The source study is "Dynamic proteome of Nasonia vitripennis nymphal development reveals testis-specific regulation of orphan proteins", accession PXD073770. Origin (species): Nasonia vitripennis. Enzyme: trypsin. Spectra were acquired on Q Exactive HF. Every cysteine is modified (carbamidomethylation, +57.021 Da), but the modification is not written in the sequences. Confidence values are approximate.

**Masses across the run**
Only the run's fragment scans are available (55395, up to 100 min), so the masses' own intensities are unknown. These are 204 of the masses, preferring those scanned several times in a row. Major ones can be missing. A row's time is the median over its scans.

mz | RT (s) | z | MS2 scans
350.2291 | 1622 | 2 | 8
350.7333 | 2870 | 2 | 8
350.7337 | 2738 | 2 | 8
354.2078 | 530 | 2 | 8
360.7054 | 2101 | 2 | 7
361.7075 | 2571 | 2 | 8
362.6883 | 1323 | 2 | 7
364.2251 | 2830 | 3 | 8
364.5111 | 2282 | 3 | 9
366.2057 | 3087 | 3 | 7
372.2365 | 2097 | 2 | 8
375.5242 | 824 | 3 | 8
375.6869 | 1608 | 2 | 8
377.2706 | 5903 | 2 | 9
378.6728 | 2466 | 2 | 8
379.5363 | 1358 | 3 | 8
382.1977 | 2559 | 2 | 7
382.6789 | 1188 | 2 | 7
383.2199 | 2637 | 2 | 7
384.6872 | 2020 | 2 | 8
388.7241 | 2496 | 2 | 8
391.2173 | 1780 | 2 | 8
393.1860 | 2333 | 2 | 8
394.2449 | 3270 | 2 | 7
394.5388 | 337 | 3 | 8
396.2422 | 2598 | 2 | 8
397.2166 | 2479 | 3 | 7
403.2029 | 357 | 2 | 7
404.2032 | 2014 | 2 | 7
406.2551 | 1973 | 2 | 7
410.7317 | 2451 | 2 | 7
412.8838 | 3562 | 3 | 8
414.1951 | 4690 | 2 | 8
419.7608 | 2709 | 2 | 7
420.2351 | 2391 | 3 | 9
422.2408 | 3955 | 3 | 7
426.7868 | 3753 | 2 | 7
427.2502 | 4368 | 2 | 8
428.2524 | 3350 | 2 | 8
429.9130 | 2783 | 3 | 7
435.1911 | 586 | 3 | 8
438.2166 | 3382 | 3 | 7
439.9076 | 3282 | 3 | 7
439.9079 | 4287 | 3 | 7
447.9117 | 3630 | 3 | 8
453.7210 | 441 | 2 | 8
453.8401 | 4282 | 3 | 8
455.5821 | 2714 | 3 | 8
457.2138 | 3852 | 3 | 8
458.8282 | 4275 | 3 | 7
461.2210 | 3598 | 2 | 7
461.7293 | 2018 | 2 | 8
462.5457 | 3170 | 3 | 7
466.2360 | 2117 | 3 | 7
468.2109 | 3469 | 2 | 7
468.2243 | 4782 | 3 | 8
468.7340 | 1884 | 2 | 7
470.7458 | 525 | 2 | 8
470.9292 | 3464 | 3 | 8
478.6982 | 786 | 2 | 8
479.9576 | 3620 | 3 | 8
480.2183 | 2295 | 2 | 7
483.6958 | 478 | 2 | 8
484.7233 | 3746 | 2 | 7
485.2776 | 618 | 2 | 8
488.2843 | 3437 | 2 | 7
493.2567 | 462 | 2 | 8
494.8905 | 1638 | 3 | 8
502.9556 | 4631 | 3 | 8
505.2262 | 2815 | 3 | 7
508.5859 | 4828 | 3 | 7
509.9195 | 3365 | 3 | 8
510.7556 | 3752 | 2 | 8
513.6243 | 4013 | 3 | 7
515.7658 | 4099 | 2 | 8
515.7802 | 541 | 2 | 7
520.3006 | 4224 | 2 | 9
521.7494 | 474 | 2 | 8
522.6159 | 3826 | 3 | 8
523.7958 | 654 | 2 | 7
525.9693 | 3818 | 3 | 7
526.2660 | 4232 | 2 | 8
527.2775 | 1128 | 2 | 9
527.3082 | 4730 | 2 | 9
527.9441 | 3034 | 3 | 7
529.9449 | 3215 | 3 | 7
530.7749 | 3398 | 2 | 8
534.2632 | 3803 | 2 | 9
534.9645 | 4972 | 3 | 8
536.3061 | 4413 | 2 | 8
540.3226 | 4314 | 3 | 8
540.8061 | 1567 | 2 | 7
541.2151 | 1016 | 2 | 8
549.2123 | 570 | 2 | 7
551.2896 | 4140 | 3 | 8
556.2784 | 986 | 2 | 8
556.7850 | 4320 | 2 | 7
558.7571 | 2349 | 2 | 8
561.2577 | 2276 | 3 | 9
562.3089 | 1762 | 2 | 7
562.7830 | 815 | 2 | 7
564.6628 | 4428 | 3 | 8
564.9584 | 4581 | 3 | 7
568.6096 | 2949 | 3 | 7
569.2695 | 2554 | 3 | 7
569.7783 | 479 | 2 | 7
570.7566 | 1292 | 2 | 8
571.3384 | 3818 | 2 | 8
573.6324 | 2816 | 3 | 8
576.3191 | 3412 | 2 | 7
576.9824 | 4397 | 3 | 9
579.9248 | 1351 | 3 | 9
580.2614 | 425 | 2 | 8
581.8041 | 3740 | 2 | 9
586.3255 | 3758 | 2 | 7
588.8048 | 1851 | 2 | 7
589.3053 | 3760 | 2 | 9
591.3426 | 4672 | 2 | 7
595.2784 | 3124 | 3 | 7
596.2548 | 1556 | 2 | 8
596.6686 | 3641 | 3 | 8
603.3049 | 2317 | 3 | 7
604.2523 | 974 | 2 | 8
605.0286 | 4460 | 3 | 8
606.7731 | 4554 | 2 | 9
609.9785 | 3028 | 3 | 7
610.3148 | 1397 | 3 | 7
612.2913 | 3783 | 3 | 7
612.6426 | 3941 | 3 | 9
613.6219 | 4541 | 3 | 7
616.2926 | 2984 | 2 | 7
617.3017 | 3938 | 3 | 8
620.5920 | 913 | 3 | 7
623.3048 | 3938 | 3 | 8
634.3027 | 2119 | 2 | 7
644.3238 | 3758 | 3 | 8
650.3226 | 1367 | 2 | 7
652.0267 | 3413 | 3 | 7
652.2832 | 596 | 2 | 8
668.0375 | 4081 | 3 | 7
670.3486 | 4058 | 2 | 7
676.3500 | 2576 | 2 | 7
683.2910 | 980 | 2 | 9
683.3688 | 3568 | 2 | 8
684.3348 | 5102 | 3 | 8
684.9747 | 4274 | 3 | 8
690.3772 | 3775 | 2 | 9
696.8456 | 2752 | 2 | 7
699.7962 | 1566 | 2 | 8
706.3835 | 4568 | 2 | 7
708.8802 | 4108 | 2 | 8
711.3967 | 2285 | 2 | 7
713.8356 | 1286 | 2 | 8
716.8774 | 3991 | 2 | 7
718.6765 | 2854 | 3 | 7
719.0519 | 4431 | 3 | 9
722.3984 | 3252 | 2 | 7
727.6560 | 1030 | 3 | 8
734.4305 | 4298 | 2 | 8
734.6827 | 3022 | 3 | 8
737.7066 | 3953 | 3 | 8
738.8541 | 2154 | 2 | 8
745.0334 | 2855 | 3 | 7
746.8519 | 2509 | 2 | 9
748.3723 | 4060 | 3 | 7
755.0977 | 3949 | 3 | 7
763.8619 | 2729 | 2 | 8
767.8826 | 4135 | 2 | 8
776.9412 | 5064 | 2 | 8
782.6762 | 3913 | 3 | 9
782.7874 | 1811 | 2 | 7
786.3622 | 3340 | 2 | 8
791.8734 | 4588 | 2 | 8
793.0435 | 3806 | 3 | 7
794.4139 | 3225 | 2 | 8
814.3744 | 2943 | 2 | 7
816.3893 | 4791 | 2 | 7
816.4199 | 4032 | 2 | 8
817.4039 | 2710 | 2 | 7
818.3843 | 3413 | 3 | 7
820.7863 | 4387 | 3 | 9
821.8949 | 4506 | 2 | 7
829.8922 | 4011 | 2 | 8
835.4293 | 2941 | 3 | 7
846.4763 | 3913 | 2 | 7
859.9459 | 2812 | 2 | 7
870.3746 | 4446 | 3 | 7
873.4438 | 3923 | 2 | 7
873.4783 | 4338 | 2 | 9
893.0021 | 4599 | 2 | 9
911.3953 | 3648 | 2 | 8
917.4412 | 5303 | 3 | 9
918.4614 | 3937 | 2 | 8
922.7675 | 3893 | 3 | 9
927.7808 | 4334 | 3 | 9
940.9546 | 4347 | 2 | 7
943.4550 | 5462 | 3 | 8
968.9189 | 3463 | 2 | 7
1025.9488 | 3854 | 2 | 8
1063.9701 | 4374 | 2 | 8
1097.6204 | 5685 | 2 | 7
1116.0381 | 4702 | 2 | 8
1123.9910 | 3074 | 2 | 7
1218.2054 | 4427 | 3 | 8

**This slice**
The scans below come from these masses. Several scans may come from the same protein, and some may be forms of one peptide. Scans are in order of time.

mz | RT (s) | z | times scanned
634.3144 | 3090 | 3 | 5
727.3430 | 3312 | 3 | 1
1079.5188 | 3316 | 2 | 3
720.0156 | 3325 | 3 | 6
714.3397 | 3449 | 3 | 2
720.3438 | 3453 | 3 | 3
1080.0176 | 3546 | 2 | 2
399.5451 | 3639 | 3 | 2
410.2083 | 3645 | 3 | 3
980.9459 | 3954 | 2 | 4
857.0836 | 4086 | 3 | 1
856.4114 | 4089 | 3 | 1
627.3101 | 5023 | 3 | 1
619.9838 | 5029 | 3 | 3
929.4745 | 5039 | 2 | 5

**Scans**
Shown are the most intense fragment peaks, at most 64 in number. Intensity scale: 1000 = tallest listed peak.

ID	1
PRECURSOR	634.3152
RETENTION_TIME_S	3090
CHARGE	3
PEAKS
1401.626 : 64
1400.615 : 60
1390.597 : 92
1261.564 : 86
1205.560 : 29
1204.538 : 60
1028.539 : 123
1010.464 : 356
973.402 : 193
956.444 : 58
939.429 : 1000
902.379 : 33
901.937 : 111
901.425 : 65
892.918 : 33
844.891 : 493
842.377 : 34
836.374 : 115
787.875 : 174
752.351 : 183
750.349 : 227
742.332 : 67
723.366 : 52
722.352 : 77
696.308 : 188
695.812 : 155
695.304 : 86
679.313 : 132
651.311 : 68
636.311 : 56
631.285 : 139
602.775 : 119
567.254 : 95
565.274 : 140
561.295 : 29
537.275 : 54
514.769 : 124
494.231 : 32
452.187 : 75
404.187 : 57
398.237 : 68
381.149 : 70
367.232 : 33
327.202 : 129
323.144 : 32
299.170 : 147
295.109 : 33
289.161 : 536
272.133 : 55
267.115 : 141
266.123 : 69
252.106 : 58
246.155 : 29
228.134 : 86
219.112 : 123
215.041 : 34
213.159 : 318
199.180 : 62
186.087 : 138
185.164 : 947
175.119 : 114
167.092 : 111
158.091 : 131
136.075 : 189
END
What it could be: no peptide assigned

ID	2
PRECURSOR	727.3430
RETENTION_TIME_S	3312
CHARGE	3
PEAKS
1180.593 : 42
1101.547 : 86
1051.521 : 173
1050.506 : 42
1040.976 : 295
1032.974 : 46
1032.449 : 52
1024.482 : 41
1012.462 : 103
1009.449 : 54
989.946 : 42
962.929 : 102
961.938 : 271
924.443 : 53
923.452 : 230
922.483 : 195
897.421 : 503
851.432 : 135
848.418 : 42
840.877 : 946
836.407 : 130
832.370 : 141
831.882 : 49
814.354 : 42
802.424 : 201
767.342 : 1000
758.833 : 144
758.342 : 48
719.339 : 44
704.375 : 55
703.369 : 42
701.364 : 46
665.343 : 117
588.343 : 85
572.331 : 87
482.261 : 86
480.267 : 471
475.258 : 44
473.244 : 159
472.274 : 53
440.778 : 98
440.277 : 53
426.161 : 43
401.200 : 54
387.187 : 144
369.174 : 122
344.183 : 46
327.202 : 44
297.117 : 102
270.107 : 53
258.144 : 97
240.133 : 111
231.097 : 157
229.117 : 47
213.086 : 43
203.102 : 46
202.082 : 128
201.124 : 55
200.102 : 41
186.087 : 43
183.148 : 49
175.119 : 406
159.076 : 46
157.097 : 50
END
What it could be: {"VGTEIFPNEFTSGNGQPAHR + a sodium ion in place of a proton (+21.982 Da) (site open)": "good, 90%"}
Ion assignments:
767.342	y14^2
840.877	y15^2
897.421	y16^2
480.267	y4
175.119	y1
1040.976	y19^2
961.938	y17^2
231.097	internal TE
387.187	b4
758.833	y14-NH3^2
832.370	y15-NH3^2
836.407	y8
369.174	b4-H2O
665.343	y6
240.133	b3-H2O
1012.462	y18^2
258.144	b3
482.261	b5-H2O
401.200	internal GTEI
1009.449	b9
157.097	b2
758.342	y14-H2O^2
159.076	internal GT
344.183	internal TEI
203.102	internal TE-CO
186.087	internal GQ
213.086	internal TE-H2O
1024.482	y10

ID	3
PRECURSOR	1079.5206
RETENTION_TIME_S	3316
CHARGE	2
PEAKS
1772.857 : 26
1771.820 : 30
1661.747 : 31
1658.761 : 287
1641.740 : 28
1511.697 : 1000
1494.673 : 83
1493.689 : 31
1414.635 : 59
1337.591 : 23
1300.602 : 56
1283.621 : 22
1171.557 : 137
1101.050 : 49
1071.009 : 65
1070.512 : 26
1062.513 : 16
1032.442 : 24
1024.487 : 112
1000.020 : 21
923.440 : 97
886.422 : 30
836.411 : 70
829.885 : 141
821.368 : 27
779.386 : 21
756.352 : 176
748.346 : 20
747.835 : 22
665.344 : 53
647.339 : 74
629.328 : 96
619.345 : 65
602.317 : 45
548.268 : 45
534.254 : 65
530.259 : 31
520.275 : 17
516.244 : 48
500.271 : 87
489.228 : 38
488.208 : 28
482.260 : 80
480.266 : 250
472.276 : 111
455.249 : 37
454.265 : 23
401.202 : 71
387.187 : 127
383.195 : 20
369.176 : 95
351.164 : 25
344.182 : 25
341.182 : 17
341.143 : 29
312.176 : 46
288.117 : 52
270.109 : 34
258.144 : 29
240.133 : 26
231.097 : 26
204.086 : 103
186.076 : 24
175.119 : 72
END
Against scan 2, the neutral mass is about 21.98 Da lighter. Recurring here: that scan's b3, b4, y1, y4, y6, y8 and y10. Shifted by that mass, divided by the ion's charge: that scan's y14^2 to 756.352, y15^2 to 829.885, y16^2 to 886.422.
What it could be: {"VGTEIFPNEFTSGNGQPAHR": "firm, 99%"}
Ion assignments:
1511.697	y14
1658.761	y15
480.266	y4
756.352	y14^2
829.885	y15^2
1171.557	y11
387.187	b4
1024.487	y10
472.276	a5
923.440	y9
629.328	b6-H2O
369.176	b4-H2O
500.271	b5
1494.673	y14-NH3
482.260	b5-H2O
647.339	b6
175.119	y1
401.202	internal GTEI
836.411	y8
619.345	a6
1071.009	parent-NH3^2
1414.635	y13
1300.602	y12
665.344	y6
288.117	internal GTE
312.176	y2
270.109	internal GTE-H2O
1661.747	b16-NH3
1493.689	b14
886.422	y16^2
258.144	b3
341.143	internal PNE
1641.740	y15-NH3
821.368	y15-NH3^2
240.133	b3-H2O
231.097	internal TE
1070.512	parent-H2O^2
344.182	internal TEI
747.835	y14-NH3^2
779.386	y7

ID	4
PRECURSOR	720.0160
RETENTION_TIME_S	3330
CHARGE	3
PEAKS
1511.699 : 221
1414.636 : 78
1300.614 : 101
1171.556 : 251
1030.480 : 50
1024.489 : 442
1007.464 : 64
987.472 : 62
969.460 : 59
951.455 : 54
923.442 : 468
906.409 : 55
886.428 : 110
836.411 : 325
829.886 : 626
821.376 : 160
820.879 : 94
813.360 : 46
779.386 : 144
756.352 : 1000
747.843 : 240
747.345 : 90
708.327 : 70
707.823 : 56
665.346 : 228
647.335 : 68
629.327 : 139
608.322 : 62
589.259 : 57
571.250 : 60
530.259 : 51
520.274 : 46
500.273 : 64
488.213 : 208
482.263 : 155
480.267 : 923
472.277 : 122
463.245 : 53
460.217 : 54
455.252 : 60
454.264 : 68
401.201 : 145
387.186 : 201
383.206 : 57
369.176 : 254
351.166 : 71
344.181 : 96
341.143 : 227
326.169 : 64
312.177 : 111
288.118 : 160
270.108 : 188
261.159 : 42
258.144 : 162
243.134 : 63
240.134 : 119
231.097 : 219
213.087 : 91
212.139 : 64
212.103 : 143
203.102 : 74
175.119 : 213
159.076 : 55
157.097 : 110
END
Same neutral mass as scan 3, at another charge and at about the same time. The peaks in common include that scan's y9, y10, y11, y13, y14, y14^2, y15^2 and y16^2.
What it could be: {"VGTEIFPNEFTSGNGQPAHR": "firm, 99%"}
Ion assignments:
756.352	y14^2
480.267	y4
829.886	y15^2
923.442	y9
1024.489	y10
836.411	y8
369.176	b4-H2O
1171.556	y11
747.843	y14-NH3^2
665.346	y6
341.143	internal PNE
1511.699	y14
231.097	internal TE
175.119	y1
488.213	internal FPNE
387.186	b4
270.108	internal GTE-H2O
258.144	b3
821.376	y15-NH3^2
288.118	internal GTE
482.263	b5-H2O
401.201	internal GTEI
779.386	y7
212.103	internal PN
629.327	b6-H2O
472.277	a5
240.134	b3-H2O
312.177	y2
886.428	y16^2
157.097	b2
344.181	internal TEI
820.879	y15-H2O^2
213.087	internal TE-H2O
747.345	y14-H2O^2
1414.636	y13
203.102	internal TE-CO
708.327	y13^2 isotope
647.335	b6
1007.464	y10-NH3
326.169	internal TEI-H2O
500.273	b5
243.134	internal EI
608.322	y5
987.472	b9
969.460	b9-H2O
589.259	internal PNEFT
707.823	y13^2
906.409	y9-NH3
159.076	internal GT
463.245	y4-NH3
261.159	internal IF

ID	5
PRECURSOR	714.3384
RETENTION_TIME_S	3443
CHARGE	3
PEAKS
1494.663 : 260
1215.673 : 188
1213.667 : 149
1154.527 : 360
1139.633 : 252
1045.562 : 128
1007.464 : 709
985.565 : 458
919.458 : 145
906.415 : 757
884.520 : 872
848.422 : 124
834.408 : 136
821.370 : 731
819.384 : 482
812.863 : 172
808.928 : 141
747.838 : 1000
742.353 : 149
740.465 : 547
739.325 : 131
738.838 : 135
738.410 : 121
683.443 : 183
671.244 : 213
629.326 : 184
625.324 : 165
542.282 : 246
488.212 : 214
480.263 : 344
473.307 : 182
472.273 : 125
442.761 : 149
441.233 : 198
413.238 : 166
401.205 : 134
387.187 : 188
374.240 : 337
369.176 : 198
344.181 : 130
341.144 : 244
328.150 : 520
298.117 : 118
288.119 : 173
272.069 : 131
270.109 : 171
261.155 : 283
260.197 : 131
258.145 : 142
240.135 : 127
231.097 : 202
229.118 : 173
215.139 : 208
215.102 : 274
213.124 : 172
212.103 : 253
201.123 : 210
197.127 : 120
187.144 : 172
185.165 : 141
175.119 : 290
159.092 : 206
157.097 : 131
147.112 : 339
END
What it could be: {"VGTEIFPNEFTSGN[Ammonia-loss]GQPAHR": "tentative, 45%", "VGTEIFPNEFTSGNGQ[Ammonia-loss]PAHR": "speculative, 25%"}
Ion assignments, assuming the first:
747.838	y14^2
906.415	y9
821.370	y15^2
1007.464	y10
819.384	y8
1154.527	y11
480.263	y4
175.119	y1
1494.663	y14
341.144	internal PNE
488.212	internal FPNE
369.176	b4-H2O
387.187	b4
629.326	b6-H2O
288.119	internal GTE
812.863	y15-NH3^2
270.109	internal GTE-H2O
258.145	b3
738.838	y14-H2O^2
401.205	internal GTEI
739.325	y14-NH3^2
157.097	b2
344.181	internal TEI
240.135	b3-H2O

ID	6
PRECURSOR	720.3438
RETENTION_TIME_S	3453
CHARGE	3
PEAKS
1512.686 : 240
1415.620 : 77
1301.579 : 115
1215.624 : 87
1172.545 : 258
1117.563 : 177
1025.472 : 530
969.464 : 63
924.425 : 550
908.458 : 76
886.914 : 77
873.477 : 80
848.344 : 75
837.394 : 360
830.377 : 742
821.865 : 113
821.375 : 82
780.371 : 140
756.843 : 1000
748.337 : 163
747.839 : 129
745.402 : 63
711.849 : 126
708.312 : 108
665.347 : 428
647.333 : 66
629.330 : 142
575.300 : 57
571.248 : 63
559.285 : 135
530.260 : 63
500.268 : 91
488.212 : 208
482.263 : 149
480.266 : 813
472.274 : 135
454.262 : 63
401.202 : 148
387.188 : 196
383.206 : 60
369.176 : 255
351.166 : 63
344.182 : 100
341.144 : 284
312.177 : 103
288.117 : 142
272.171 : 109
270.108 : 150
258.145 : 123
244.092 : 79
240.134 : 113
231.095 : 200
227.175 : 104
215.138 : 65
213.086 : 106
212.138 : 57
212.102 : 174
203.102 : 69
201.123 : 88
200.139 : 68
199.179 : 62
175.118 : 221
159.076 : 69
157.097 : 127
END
Compared with scan 3, this peptide measures about 0.98 Da heavier. Shared peaks include scan 3's b3, b4, b5, b6, y1, y2, y4 and y6. Moved by the same mass: that scan's y7 to 780.371, y8 to 837.394, y9 to 924.425, y10 to 1025.472, y11 to 1172.545.
What it could be: {"VGTEIFPNEFTSGN[Deamidated]GQPAHR": "firm, 99%"}
Ion assignments:
756.843	y14^2
480.266	y4
830.377	y15^2
924.425	y9
1025.472	y10
665.347	y6
837.394	y8
341.144	internal PNE
1172.545	y11
369.176	b4-H2O
1512.686	y14
175.118	y1
488.212	internal FPNE
231.095	internal TE
387.188	b4
212.102	internal PN
748.337	y14-NH3^2
270.108	internal GTE-H2O
482.263	b5-H2O
401.202	internal GTEI
629.330	b6-H2O
288.117	internal GTE
780.371	y7
472.274	a5
747.839	y14-H2O^2
157.097	b2
258.145	b3
1301.579	y12
240.134	b3-H2O
821.865	y15-NH3^2
708.312	y13^2
213.086	internal TE-H2O
312.177	y2
344.182	internal TEI
500.268	b5
821.375	y15-H2O^2
244.092	internal NE
1415.620	y13
886.914	y16^2
159.076	internal GT
203.102	internal TE-CO
647.333	b6
969.464	b9-H2O

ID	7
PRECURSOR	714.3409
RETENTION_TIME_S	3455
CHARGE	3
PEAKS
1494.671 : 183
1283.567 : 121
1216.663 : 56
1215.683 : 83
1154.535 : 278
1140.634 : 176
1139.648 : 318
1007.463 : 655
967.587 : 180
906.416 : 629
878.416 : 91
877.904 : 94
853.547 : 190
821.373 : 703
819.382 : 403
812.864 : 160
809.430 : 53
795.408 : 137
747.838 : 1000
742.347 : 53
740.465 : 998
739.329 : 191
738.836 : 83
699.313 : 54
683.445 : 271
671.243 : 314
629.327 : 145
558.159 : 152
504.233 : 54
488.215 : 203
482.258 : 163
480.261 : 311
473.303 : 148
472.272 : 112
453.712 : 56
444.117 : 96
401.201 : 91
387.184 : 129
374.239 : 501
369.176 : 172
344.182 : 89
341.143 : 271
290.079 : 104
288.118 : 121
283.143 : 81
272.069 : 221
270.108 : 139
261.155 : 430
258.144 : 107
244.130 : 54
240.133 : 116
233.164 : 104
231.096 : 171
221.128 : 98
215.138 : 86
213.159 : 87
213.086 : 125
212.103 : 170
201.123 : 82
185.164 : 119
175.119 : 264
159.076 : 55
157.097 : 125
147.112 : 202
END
Relative to scan 4, the neutral mass is about 17.03 Da lighter. Shared peaks include scan 4's b2, b3, b4, y1 and y4. Shifted by that mass, divided by the ion's charge: scan 4's y8 to 819.382, y9 to 906.416, y10 to 1007.463, y11 to 1154.535, y13^2 to 699.313.
What it could be: {"VGTEIFPNEFTSGN[Ammonia-loss]GQPAHR": "tentative, 50%", "VGTEIFPNEFTSGNGQ[Ammonia-loss]PAHR": "speculative, 20%"}
Ion assignments, assuming the first:
747.838	y14^2
821.373	y15^2
1007.463	y10
906.416	y9
819.382	y8
480.261	y4
1154.535	y11
341.143	internal PNE
175.119	y1
488.215	internal FPNE
739.329	y14-NH3^2
1494.671	y14
369.176	b4-H2O
231.096	internal TE
212.103	internal PN
482.258	b5-H2O
812.864	y15-NH3^2
629.327	b6-H2O
270.108	internal GTE-H2O
387.184	b4
157.097	b2
213.086	internal TE-H2O
288.118	internal GTE
1283.567	y12
240.133	b3-H2O
258.144	b3
877.904	y16^2
401.201	internal GTEI
344.182	internal TEI
738.836	y14-H2O^2
453.712	y9^2
159.076	internal GT
504.233	y10^2
699.313	y13^2

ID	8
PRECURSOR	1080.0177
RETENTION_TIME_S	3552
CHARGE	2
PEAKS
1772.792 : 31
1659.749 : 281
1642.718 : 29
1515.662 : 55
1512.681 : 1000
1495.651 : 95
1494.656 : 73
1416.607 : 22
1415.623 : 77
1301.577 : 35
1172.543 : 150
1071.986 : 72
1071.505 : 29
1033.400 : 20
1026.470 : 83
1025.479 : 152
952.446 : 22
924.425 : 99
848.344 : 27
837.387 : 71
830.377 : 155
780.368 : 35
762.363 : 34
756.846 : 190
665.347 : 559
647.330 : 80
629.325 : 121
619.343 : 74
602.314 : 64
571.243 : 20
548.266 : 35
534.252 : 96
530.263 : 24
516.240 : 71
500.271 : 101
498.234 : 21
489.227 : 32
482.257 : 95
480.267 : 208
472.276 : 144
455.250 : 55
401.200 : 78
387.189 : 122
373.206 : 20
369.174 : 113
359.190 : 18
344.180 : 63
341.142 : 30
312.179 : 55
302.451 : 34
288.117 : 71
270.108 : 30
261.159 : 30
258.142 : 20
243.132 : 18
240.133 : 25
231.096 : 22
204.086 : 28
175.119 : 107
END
Same neutral mass as scan 6, at another charge, but 2 min later. Recurring here: scan 6's y9, y10, y11, y12, y13, y14, y14^2 and y15^2.
What it could be: {"VGTEIFPNEFTSGN[Deamidated]GQPAHR": "firm, 99%"}
Ion assignments:
1512.681	y14
665.347	y6
1659.749	y15
480.267	y4
756.846	y14^2
830.377	y15^2
1025.479	y10
1172.543	y11
472.276	a5
387.189	b4
629.325	b6-H2O
369.174	b4-H2O
175.119	y1
500.271	b5
924.425	y9
482.257	b5-H2O
1495.651	y14-NH3
647.330	b6
401.200	internal GTEI
1415.623	y13
619.343	a6
1494.656	b14
837.387	y8
288.117	internal GTE
344.180	internal TEI
312.179	y2
780.368	y7
1301.577	y12
270.108	internal GTE-H2O
261.159	internal IF
341.142	internal PNE
1642.718	y15-NH3
1071.505	parent-NH3^2
240.133	b3-H2O
231.096	internal TE
258.142	b3
243.132	internal EI
359.190	a4

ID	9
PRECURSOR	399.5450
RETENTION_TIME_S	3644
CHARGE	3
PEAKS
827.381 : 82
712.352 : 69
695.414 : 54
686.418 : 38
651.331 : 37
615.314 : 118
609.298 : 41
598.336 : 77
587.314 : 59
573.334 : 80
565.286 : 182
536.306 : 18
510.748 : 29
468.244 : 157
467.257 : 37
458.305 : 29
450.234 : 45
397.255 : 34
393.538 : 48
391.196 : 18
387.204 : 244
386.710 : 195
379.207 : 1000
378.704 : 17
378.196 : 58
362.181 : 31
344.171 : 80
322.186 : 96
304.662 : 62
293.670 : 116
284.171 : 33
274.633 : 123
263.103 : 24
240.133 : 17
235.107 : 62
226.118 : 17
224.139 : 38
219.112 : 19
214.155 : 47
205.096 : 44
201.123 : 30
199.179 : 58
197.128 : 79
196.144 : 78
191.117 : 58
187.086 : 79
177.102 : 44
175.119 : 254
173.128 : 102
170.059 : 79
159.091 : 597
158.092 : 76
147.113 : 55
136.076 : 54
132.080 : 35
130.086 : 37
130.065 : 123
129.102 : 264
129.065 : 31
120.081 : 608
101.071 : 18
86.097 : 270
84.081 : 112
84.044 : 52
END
What it could be: {"QIKDFWGFR": "firm, 99%"}
Ion assignments:
379.207	y3
120.081	immonium F
159.091	immonium W
86.097	immonium L/I
175.119	y1
565.286	y4
468.244	b4-NH3
274.633	y4-NH3^2
615.314	b5-NH3
84.081	immonium K-NH3
322.186	y2
827.381	y6
158.092	y1-NH3
712.352	y5
235.107	internal DF-CO
84.044	immonium Q-NH3
393.538	parent-H2O^3
214.155	a2
177.102	internal GF-CO
205.096	internal GF
224.139	b2-H2O
467.257	b4-H2O
362.181	y3-NH3
263.103	internal DF
391.196	internal KDF
101.071	a1

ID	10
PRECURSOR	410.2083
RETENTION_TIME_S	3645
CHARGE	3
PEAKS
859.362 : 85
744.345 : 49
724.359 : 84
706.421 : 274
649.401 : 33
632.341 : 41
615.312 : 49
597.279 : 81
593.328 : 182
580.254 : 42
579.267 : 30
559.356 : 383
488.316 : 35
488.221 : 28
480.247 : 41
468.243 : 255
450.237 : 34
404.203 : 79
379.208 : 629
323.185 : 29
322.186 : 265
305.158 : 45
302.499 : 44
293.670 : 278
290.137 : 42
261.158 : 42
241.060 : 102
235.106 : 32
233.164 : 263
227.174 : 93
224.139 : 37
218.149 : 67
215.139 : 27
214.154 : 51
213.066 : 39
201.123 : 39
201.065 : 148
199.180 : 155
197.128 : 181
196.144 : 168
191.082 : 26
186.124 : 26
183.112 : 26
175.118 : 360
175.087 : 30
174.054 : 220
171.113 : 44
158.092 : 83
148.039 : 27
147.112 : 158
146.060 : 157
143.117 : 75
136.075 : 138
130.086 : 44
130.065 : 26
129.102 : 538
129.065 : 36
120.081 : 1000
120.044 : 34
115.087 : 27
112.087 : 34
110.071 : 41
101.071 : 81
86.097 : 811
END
Compared with scan 9, the neutral mass is about 31.99 Da heavier. Shared peaks include that scan's y1, y2 and y3. Moved by the same mass: that scan's y4 to 597.279, y5 to 744.345, y6 to 859.362.
What it could be: {"QIKDFW[Dioxidation]GFR": "good, 90%"}
Ion assignments:
120.081	immonium F
86.097	immonium L/I
379.208	y3
175.118	y1
322.186	y2
468.243	b4-NH3
859.362	y6
158.092	y1-NH3
597.279	y4
101.071	a1
404.203	parent-H2O^3
214.154	a2
744.345	y5
615.312	b5-NH3
305.158	y2-NH3
580.254	y4-NH3
632.341	b5
224.139	b2-H2O
112.087	immonium R-NH3
579.267	y4-H2O

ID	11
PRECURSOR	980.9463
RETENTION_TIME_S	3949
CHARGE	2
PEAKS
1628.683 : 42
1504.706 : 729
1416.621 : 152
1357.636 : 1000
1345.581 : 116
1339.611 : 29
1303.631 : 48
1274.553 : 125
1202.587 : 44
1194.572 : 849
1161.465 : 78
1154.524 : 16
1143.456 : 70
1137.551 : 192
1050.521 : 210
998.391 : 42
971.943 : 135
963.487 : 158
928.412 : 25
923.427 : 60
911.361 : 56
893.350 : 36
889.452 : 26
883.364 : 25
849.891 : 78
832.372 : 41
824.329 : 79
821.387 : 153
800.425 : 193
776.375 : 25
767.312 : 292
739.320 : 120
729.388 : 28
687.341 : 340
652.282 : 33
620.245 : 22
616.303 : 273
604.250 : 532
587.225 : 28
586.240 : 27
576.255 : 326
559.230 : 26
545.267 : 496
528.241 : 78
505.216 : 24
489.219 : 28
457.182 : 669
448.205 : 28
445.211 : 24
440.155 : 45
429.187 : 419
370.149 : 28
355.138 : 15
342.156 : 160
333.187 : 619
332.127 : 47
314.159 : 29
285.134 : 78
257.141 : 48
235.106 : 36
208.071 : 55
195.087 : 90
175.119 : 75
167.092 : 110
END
What it could be: {"DFGHFYGSSYIAAPDGTR": "firm, 99%"}
Ion assignments:
1357.636	y13
1194.572	y12
1504.706	y14
457.182	b4
333.187	y3
604.250	b5
545.267	y5
429.187	a4
687.341	y7
576.255	a5
767.312	b6
616.303	y6
1050.521	y10
800.425	y8
1137.551	y11
342.156	internal FGH
963.487	y9
821.387	y15^2
1416.621	b13
971.943	parent-H2O^2
1274.553	b11
739.320	a6
1345.581	b12
167.092	internal GH-CO
195.087	internal GH
824.329	b7
1161.465	b10
528.241	y5-NH3
285.134	internal HF
849.891	y16^2
175.119	y1
1143.456	b10-H2O
923.427	y17^2
911.361	b8
257.141	internal HF-CO
998.391	b9
1628.683	b15
893.350	b8-H2O
235.106	a2
586.240	b5-H2O
505.216	internal GHFY

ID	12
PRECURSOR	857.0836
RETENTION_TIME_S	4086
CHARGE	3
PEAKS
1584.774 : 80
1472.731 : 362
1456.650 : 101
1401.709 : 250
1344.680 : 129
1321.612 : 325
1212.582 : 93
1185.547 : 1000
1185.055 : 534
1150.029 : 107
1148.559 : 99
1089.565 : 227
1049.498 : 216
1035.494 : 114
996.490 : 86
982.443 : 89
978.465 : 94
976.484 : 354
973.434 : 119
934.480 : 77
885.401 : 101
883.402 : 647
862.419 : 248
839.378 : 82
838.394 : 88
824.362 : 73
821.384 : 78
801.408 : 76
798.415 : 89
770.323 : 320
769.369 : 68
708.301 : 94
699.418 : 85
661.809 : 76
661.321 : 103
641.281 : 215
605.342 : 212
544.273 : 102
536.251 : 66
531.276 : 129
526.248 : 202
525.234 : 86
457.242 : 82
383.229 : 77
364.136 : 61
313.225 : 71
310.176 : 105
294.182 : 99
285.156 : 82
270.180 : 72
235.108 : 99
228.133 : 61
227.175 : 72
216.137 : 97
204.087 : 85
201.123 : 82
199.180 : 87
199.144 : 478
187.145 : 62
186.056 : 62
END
What it could be: {"VVANDLLEEKDEDTILEDSEYK selected as M+2": "good, 90%", "VVAN[Deamidated]DLLEEKDEDTILEDSEYK selected as M+1": "speculative, 5%"}
Ion assignments, assuming the first:
1185.547	y20^2 isotope
883.402	y7
1185.055	y20^2
199.144	b2
770.323	y6
641.281	y5
526.248	y4
310.176	y2
1456.650	y12
978.465	y16^2
1212.582	y10
996.490	y8
285.156	internal VAN
270.180	b3

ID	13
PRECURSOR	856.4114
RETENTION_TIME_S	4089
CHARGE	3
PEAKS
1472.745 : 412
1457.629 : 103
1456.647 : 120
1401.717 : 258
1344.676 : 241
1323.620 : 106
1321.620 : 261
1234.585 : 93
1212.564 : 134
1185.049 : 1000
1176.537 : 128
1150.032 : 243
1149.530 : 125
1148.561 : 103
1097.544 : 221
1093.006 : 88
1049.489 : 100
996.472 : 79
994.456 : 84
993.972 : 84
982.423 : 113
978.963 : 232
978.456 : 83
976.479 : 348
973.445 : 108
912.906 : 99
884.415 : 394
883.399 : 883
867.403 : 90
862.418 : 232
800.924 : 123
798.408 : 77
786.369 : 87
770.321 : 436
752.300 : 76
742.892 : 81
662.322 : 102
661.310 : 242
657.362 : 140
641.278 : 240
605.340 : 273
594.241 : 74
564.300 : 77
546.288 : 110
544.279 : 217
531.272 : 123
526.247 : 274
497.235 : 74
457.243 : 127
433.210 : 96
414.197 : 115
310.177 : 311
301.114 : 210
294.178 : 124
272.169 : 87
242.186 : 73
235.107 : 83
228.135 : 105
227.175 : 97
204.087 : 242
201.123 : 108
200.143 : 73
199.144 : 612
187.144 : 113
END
What it could be: {"VVANDLLEEKDEDTILEDSEYK": "firm, 99%"}
Ion assignments:
1185.049	y20^2
883.399	y7
199.144	b2
770.321	y6
310.177	y2
526.247	y4
1150.032	y19^2 isotope
641.278	y5
1097.544	y9
301.114	internal AND
1212.564	y10
1176.537	y20-NH3^2
1149.530	y19^2
1456.647	y12
414.197	internal ANDL
912.906	y15-H2O^2
227.175	internal LL
1234.585	y21^2
786.369	b14^2
978.456	y16^2
996.472	y8
752.300	y6-H2O
242.186	a3

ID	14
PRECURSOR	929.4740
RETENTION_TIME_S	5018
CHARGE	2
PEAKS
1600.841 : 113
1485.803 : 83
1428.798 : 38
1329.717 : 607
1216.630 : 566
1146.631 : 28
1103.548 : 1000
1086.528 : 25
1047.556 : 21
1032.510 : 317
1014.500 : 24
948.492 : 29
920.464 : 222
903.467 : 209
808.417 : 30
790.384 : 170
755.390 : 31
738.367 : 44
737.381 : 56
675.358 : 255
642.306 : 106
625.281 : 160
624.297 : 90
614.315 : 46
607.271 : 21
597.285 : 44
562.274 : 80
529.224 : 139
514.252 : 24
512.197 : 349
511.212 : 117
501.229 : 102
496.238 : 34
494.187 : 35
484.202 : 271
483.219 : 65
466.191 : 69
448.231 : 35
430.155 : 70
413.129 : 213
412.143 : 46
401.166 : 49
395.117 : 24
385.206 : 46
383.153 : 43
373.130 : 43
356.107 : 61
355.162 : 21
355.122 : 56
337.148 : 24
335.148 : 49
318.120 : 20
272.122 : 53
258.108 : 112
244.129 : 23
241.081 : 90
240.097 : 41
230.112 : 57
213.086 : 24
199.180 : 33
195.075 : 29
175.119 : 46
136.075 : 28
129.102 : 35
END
What it could be: {"QEDGVLIAEIDLNLCR": "firm, 99%"}
Ion assignments:
1103.548	y9
1329.717	y11
1216.630	y10
512.197	b5-NH3
1032.510	y8
675.358	y5
920.464	parent-H2O^2
413.129	b4-NH3
903.467	y7
790.384	y6
625.281	b6-NH3
529.224	b5
511.212	b5-H2O
1600.841	y14
258.108	b2
642.306	b6
501.229	a5
241.081	b2-NH3
624.297	b6-H2O
1485.803	y13
562.274	y4
430.155	b4
356.107	b3-NH3
230.112	a2
355.122	b3-H2O
737.381	b7-H2O
272.122	internal DGV
401.166	internal EDGV
335.148	y2
175.119	y1
385.206	internal DGVL
412.143	b4-H2O
614.315	a6
738.367	b7-NH3
373.130	b3
240.097	b2-H2O
448.231	y3
755.390	b7
808.417	b8-H2O
1086.528	y9-NH3
1014.500	y8-H2O
318.120	y2-NH3

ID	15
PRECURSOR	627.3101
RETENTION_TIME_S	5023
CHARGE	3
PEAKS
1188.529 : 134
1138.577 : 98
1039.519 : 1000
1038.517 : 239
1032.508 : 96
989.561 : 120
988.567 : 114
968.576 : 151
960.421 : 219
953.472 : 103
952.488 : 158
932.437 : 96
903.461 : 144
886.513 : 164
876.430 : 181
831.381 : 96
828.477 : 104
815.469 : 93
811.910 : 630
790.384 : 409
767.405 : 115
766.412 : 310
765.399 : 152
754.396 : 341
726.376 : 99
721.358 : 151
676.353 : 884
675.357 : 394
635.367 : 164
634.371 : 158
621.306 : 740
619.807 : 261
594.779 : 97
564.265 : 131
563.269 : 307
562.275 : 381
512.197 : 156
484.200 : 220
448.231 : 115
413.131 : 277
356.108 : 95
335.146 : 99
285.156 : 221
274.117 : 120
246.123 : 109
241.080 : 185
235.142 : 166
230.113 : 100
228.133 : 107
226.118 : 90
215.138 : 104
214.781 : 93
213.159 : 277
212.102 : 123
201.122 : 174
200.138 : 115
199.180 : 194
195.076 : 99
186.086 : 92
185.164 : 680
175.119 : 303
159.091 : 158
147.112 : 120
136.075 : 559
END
Compared with scan 14, the neutral mass is about 21.98 Da heavier. The peaks in common include scan 14's y1, y2, y3, y4, y5, y6 and y7.
What it could be: {"QEDGVLIAEIDLNLCR with a sodium ion in place of a proton (+21.982 Da) (unlocalised)": "good, 90%"}
Ion assignments:
676.353	y11^2
621.306	parent-H2O^3
185.164	internal VL-CO
811.910	y14^2
790.384	y6
675.357	y5
562.275	y4
754.396	y13^2
563.269	y9^2
175.119	y1
213.159	internal VL
413.131	b4-NH3
619.807	y10^2
960.421	b9-NH3
241.080	b2-NH3
876.430	y15^2
512.197	b5-NH3
903.461	y7
1188.529	b11-NH3
448.231	y3
200.138	internal LN-CO
228.133	internal LN
230.113	a2
335.146	y2
356.108	b3-NH3

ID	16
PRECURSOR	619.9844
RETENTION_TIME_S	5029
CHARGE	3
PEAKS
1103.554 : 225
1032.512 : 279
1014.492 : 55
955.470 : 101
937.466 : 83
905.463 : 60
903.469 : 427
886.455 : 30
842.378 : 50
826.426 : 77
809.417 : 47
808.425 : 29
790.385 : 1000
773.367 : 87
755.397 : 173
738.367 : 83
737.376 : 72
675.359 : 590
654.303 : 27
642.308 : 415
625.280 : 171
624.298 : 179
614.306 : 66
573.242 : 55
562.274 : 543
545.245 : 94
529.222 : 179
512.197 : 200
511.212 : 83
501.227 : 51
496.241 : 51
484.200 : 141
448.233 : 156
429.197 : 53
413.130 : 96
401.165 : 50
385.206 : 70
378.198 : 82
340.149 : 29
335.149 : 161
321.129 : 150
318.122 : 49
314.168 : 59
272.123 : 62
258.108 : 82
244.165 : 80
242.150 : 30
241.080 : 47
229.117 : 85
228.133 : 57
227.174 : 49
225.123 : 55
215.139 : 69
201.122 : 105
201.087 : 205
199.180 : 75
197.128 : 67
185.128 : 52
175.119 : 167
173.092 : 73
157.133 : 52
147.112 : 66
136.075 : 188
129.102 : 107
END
The same neutral mass as scan 14, at another charge and at about the same time. The peaks in common include that scan's y2, y3, y4, y5, y6, y7, y8 and y9.
What it could be: {"QEDGVLIAEIDLNLCR": "firm, 99%"}
Ion assignments:
790.385	y6
675.359	y5
562.274	y4
903.469	y7
642.308	b6
1032.512	y8
1103.554	y9
201.087	internal AE
512.197	b5-NH3
624.298	b6-H2O
529.222	b5
755.397	b7
625.280	b6-NH3
175.119	y1
335.149	y2
448.233	y3
201.122	internal ID-CO
955.470	b9
413.130	b4-NH3
545.245	y4-NH3
229.117	internal ID
937.466	b9-H2O
511.212	b5-H2O
738.367	b7-NH3
258.108	b2
826.426	b8
199.180	internal LI-CO
173.092	internal AE-CO
737.376	b7-H2O
385.206	internal DGVL
614.306	parent-NH3^3
272.123	internal DGV
314.168	internal IAE
228.133	internal LN
429.197	internal AEID
185.128	internal IA
157.133	internal IA-CO
501.227	a5
401.165	internal EDGV
318.122	y2-NH3
227.174	internal LI
241.080	b2-NH3
808.425	b8-H2O

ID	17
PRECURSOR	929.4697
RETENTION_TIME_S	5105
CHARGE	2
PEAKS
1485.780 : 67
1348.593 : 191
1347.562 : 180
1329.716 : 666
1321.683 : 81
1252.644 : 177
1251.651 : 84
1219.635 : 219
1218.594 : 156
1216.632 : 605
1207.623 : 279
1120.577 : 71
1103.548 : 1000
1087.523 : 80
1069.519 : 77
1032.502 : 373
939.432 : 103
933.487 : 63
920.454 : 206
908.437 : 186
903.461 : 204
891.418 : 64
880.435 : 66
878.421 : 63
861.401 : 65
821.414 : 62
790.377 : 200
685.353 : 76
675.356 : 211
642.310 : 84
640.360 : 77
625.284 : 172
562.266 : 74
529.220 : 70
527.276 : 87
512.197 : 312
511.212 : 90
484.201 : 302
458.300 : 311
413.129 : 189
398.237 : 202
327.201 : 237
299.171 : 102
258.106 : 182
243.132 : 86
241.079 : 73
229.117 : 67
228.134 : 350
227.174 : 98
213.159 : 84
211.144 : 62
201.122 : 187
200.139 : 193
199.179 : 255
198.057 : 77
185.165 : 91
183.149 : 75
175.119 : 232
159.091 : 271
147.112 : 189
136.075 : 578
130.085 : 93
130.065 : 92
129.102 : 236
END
The same neutral mass as scan 16, in a different charge state. Shared peaks include scan 16's b6, y1, y4, y5, y6, y7, y8 and y9.
What it could be: {"QEDGVLIAEIDLNLCR": "firm, 99%"}
Ion assignments:
1103.548	y9
1329.716	y11
1216.632	y10
1032.502	y8
228.134	internal LN
512.197	b5-NH3
199.179	internal LI-CO
175.119	y1
675.356	y5
920.454	parent-H2O^2
903.461	y7
790.377	y6
200.139	internal LN-CO
413.129	b4-NH3
201.122	internal ID-CO
258.106	b2
625.284	b6-NH3
227.174	internal LI
185.165	internal VL-CO
511.212	b5-H2O
243.132	internal EI
213.159	internal VL
642.310	b6
562.266	y4
241.079	b2-NH3
529.220	b5
229.117	internal ID
1485.780	y13

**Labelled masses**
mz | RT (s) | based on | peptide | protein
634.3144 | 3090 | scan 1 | not assigned | -
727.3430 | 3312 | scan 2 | VGTEIFPNEFTSGNGQPAHR plus a sodium ion in place of a proton (+21.982 Da), site not determined | Beta-ureidopropionase (A0A7M7G229)
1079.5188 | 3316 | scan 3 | VGTEIFPNEFTSGNGQPAHR | Beta-ureidopropionase (A0A7M7G229)
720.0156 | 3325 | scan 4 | VGTEIFPNEFTSGNGQPAHR | Beta-ureidopropionase (A0A7M7G229)
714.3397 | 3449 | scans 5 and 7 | VGTEIFPNEFTSGN[Ammonia-loss]GQPAHR (uncertain) | Beta-ureidopropionase (A0A7M7G229), if the peptide is right
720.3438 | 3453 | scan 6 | VGTEIFPNEFTSGN[Deamidated]GQPAHR | Beta-ureidopropionase (A0A7M7G229)
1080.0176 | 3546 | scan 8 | VGTEIFPNEFTSGN[Deamidated]GQPAHR | Beta-ureidopropionase (A0A7M7G229)
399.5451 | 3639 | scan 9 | QIKDFWGFR | Beta-ureidopropionase (A0A7M7G229)
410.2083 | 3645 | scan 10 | QIKDFW[Dioxidation]GFR | Beta-ureidopropionase (A0A7M7G229)
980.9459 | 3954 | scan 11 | DFGHFYGSSYIAAPDGTR | Beta-ureidopropionase (A0A7M7G229)
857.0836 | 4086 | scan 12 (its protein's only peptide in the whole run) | VVANDLLEEKDEDTILEDSEYK selected as M+2 | WD repeat-containing protein on Y chromosome (A0A7M7PZY3) (rests on one peptide)
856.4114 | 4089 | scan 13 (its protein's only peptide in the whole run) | VVANDLLEEKDEDTILEDSEYK | WD repeat-containing protein on Y chromosome (A0A7M7PZY3) (rests on one peptide)
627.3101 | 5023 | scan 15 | QEDGVLIAEIDLNLCR, carrying a sodium ion in place of a proton (+21.982 Da) at an undetermined site | Beta-ureidopropionase (A0A7M7G229)
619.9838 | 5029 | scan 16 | QEDGVLIAEIDLNLCR | Beta-ureidopropionase (A0A7M7G229)
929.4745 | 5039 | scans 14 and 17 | QEDGVLIAEIDLNLCR | Beta-ureidopropionase (A0A7M7G229)

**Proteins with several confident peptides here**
- Scans 2, 3, 4, 6, 8, 9, 10, 11, 14, 15, 16 and 17: 4 peptides of Beta-ureidopropionase (100114526, A0A7M7G229). These scans cover residues 293-330 and 337-361 of its 388 residues. Scans 5 and 7 may belong here too.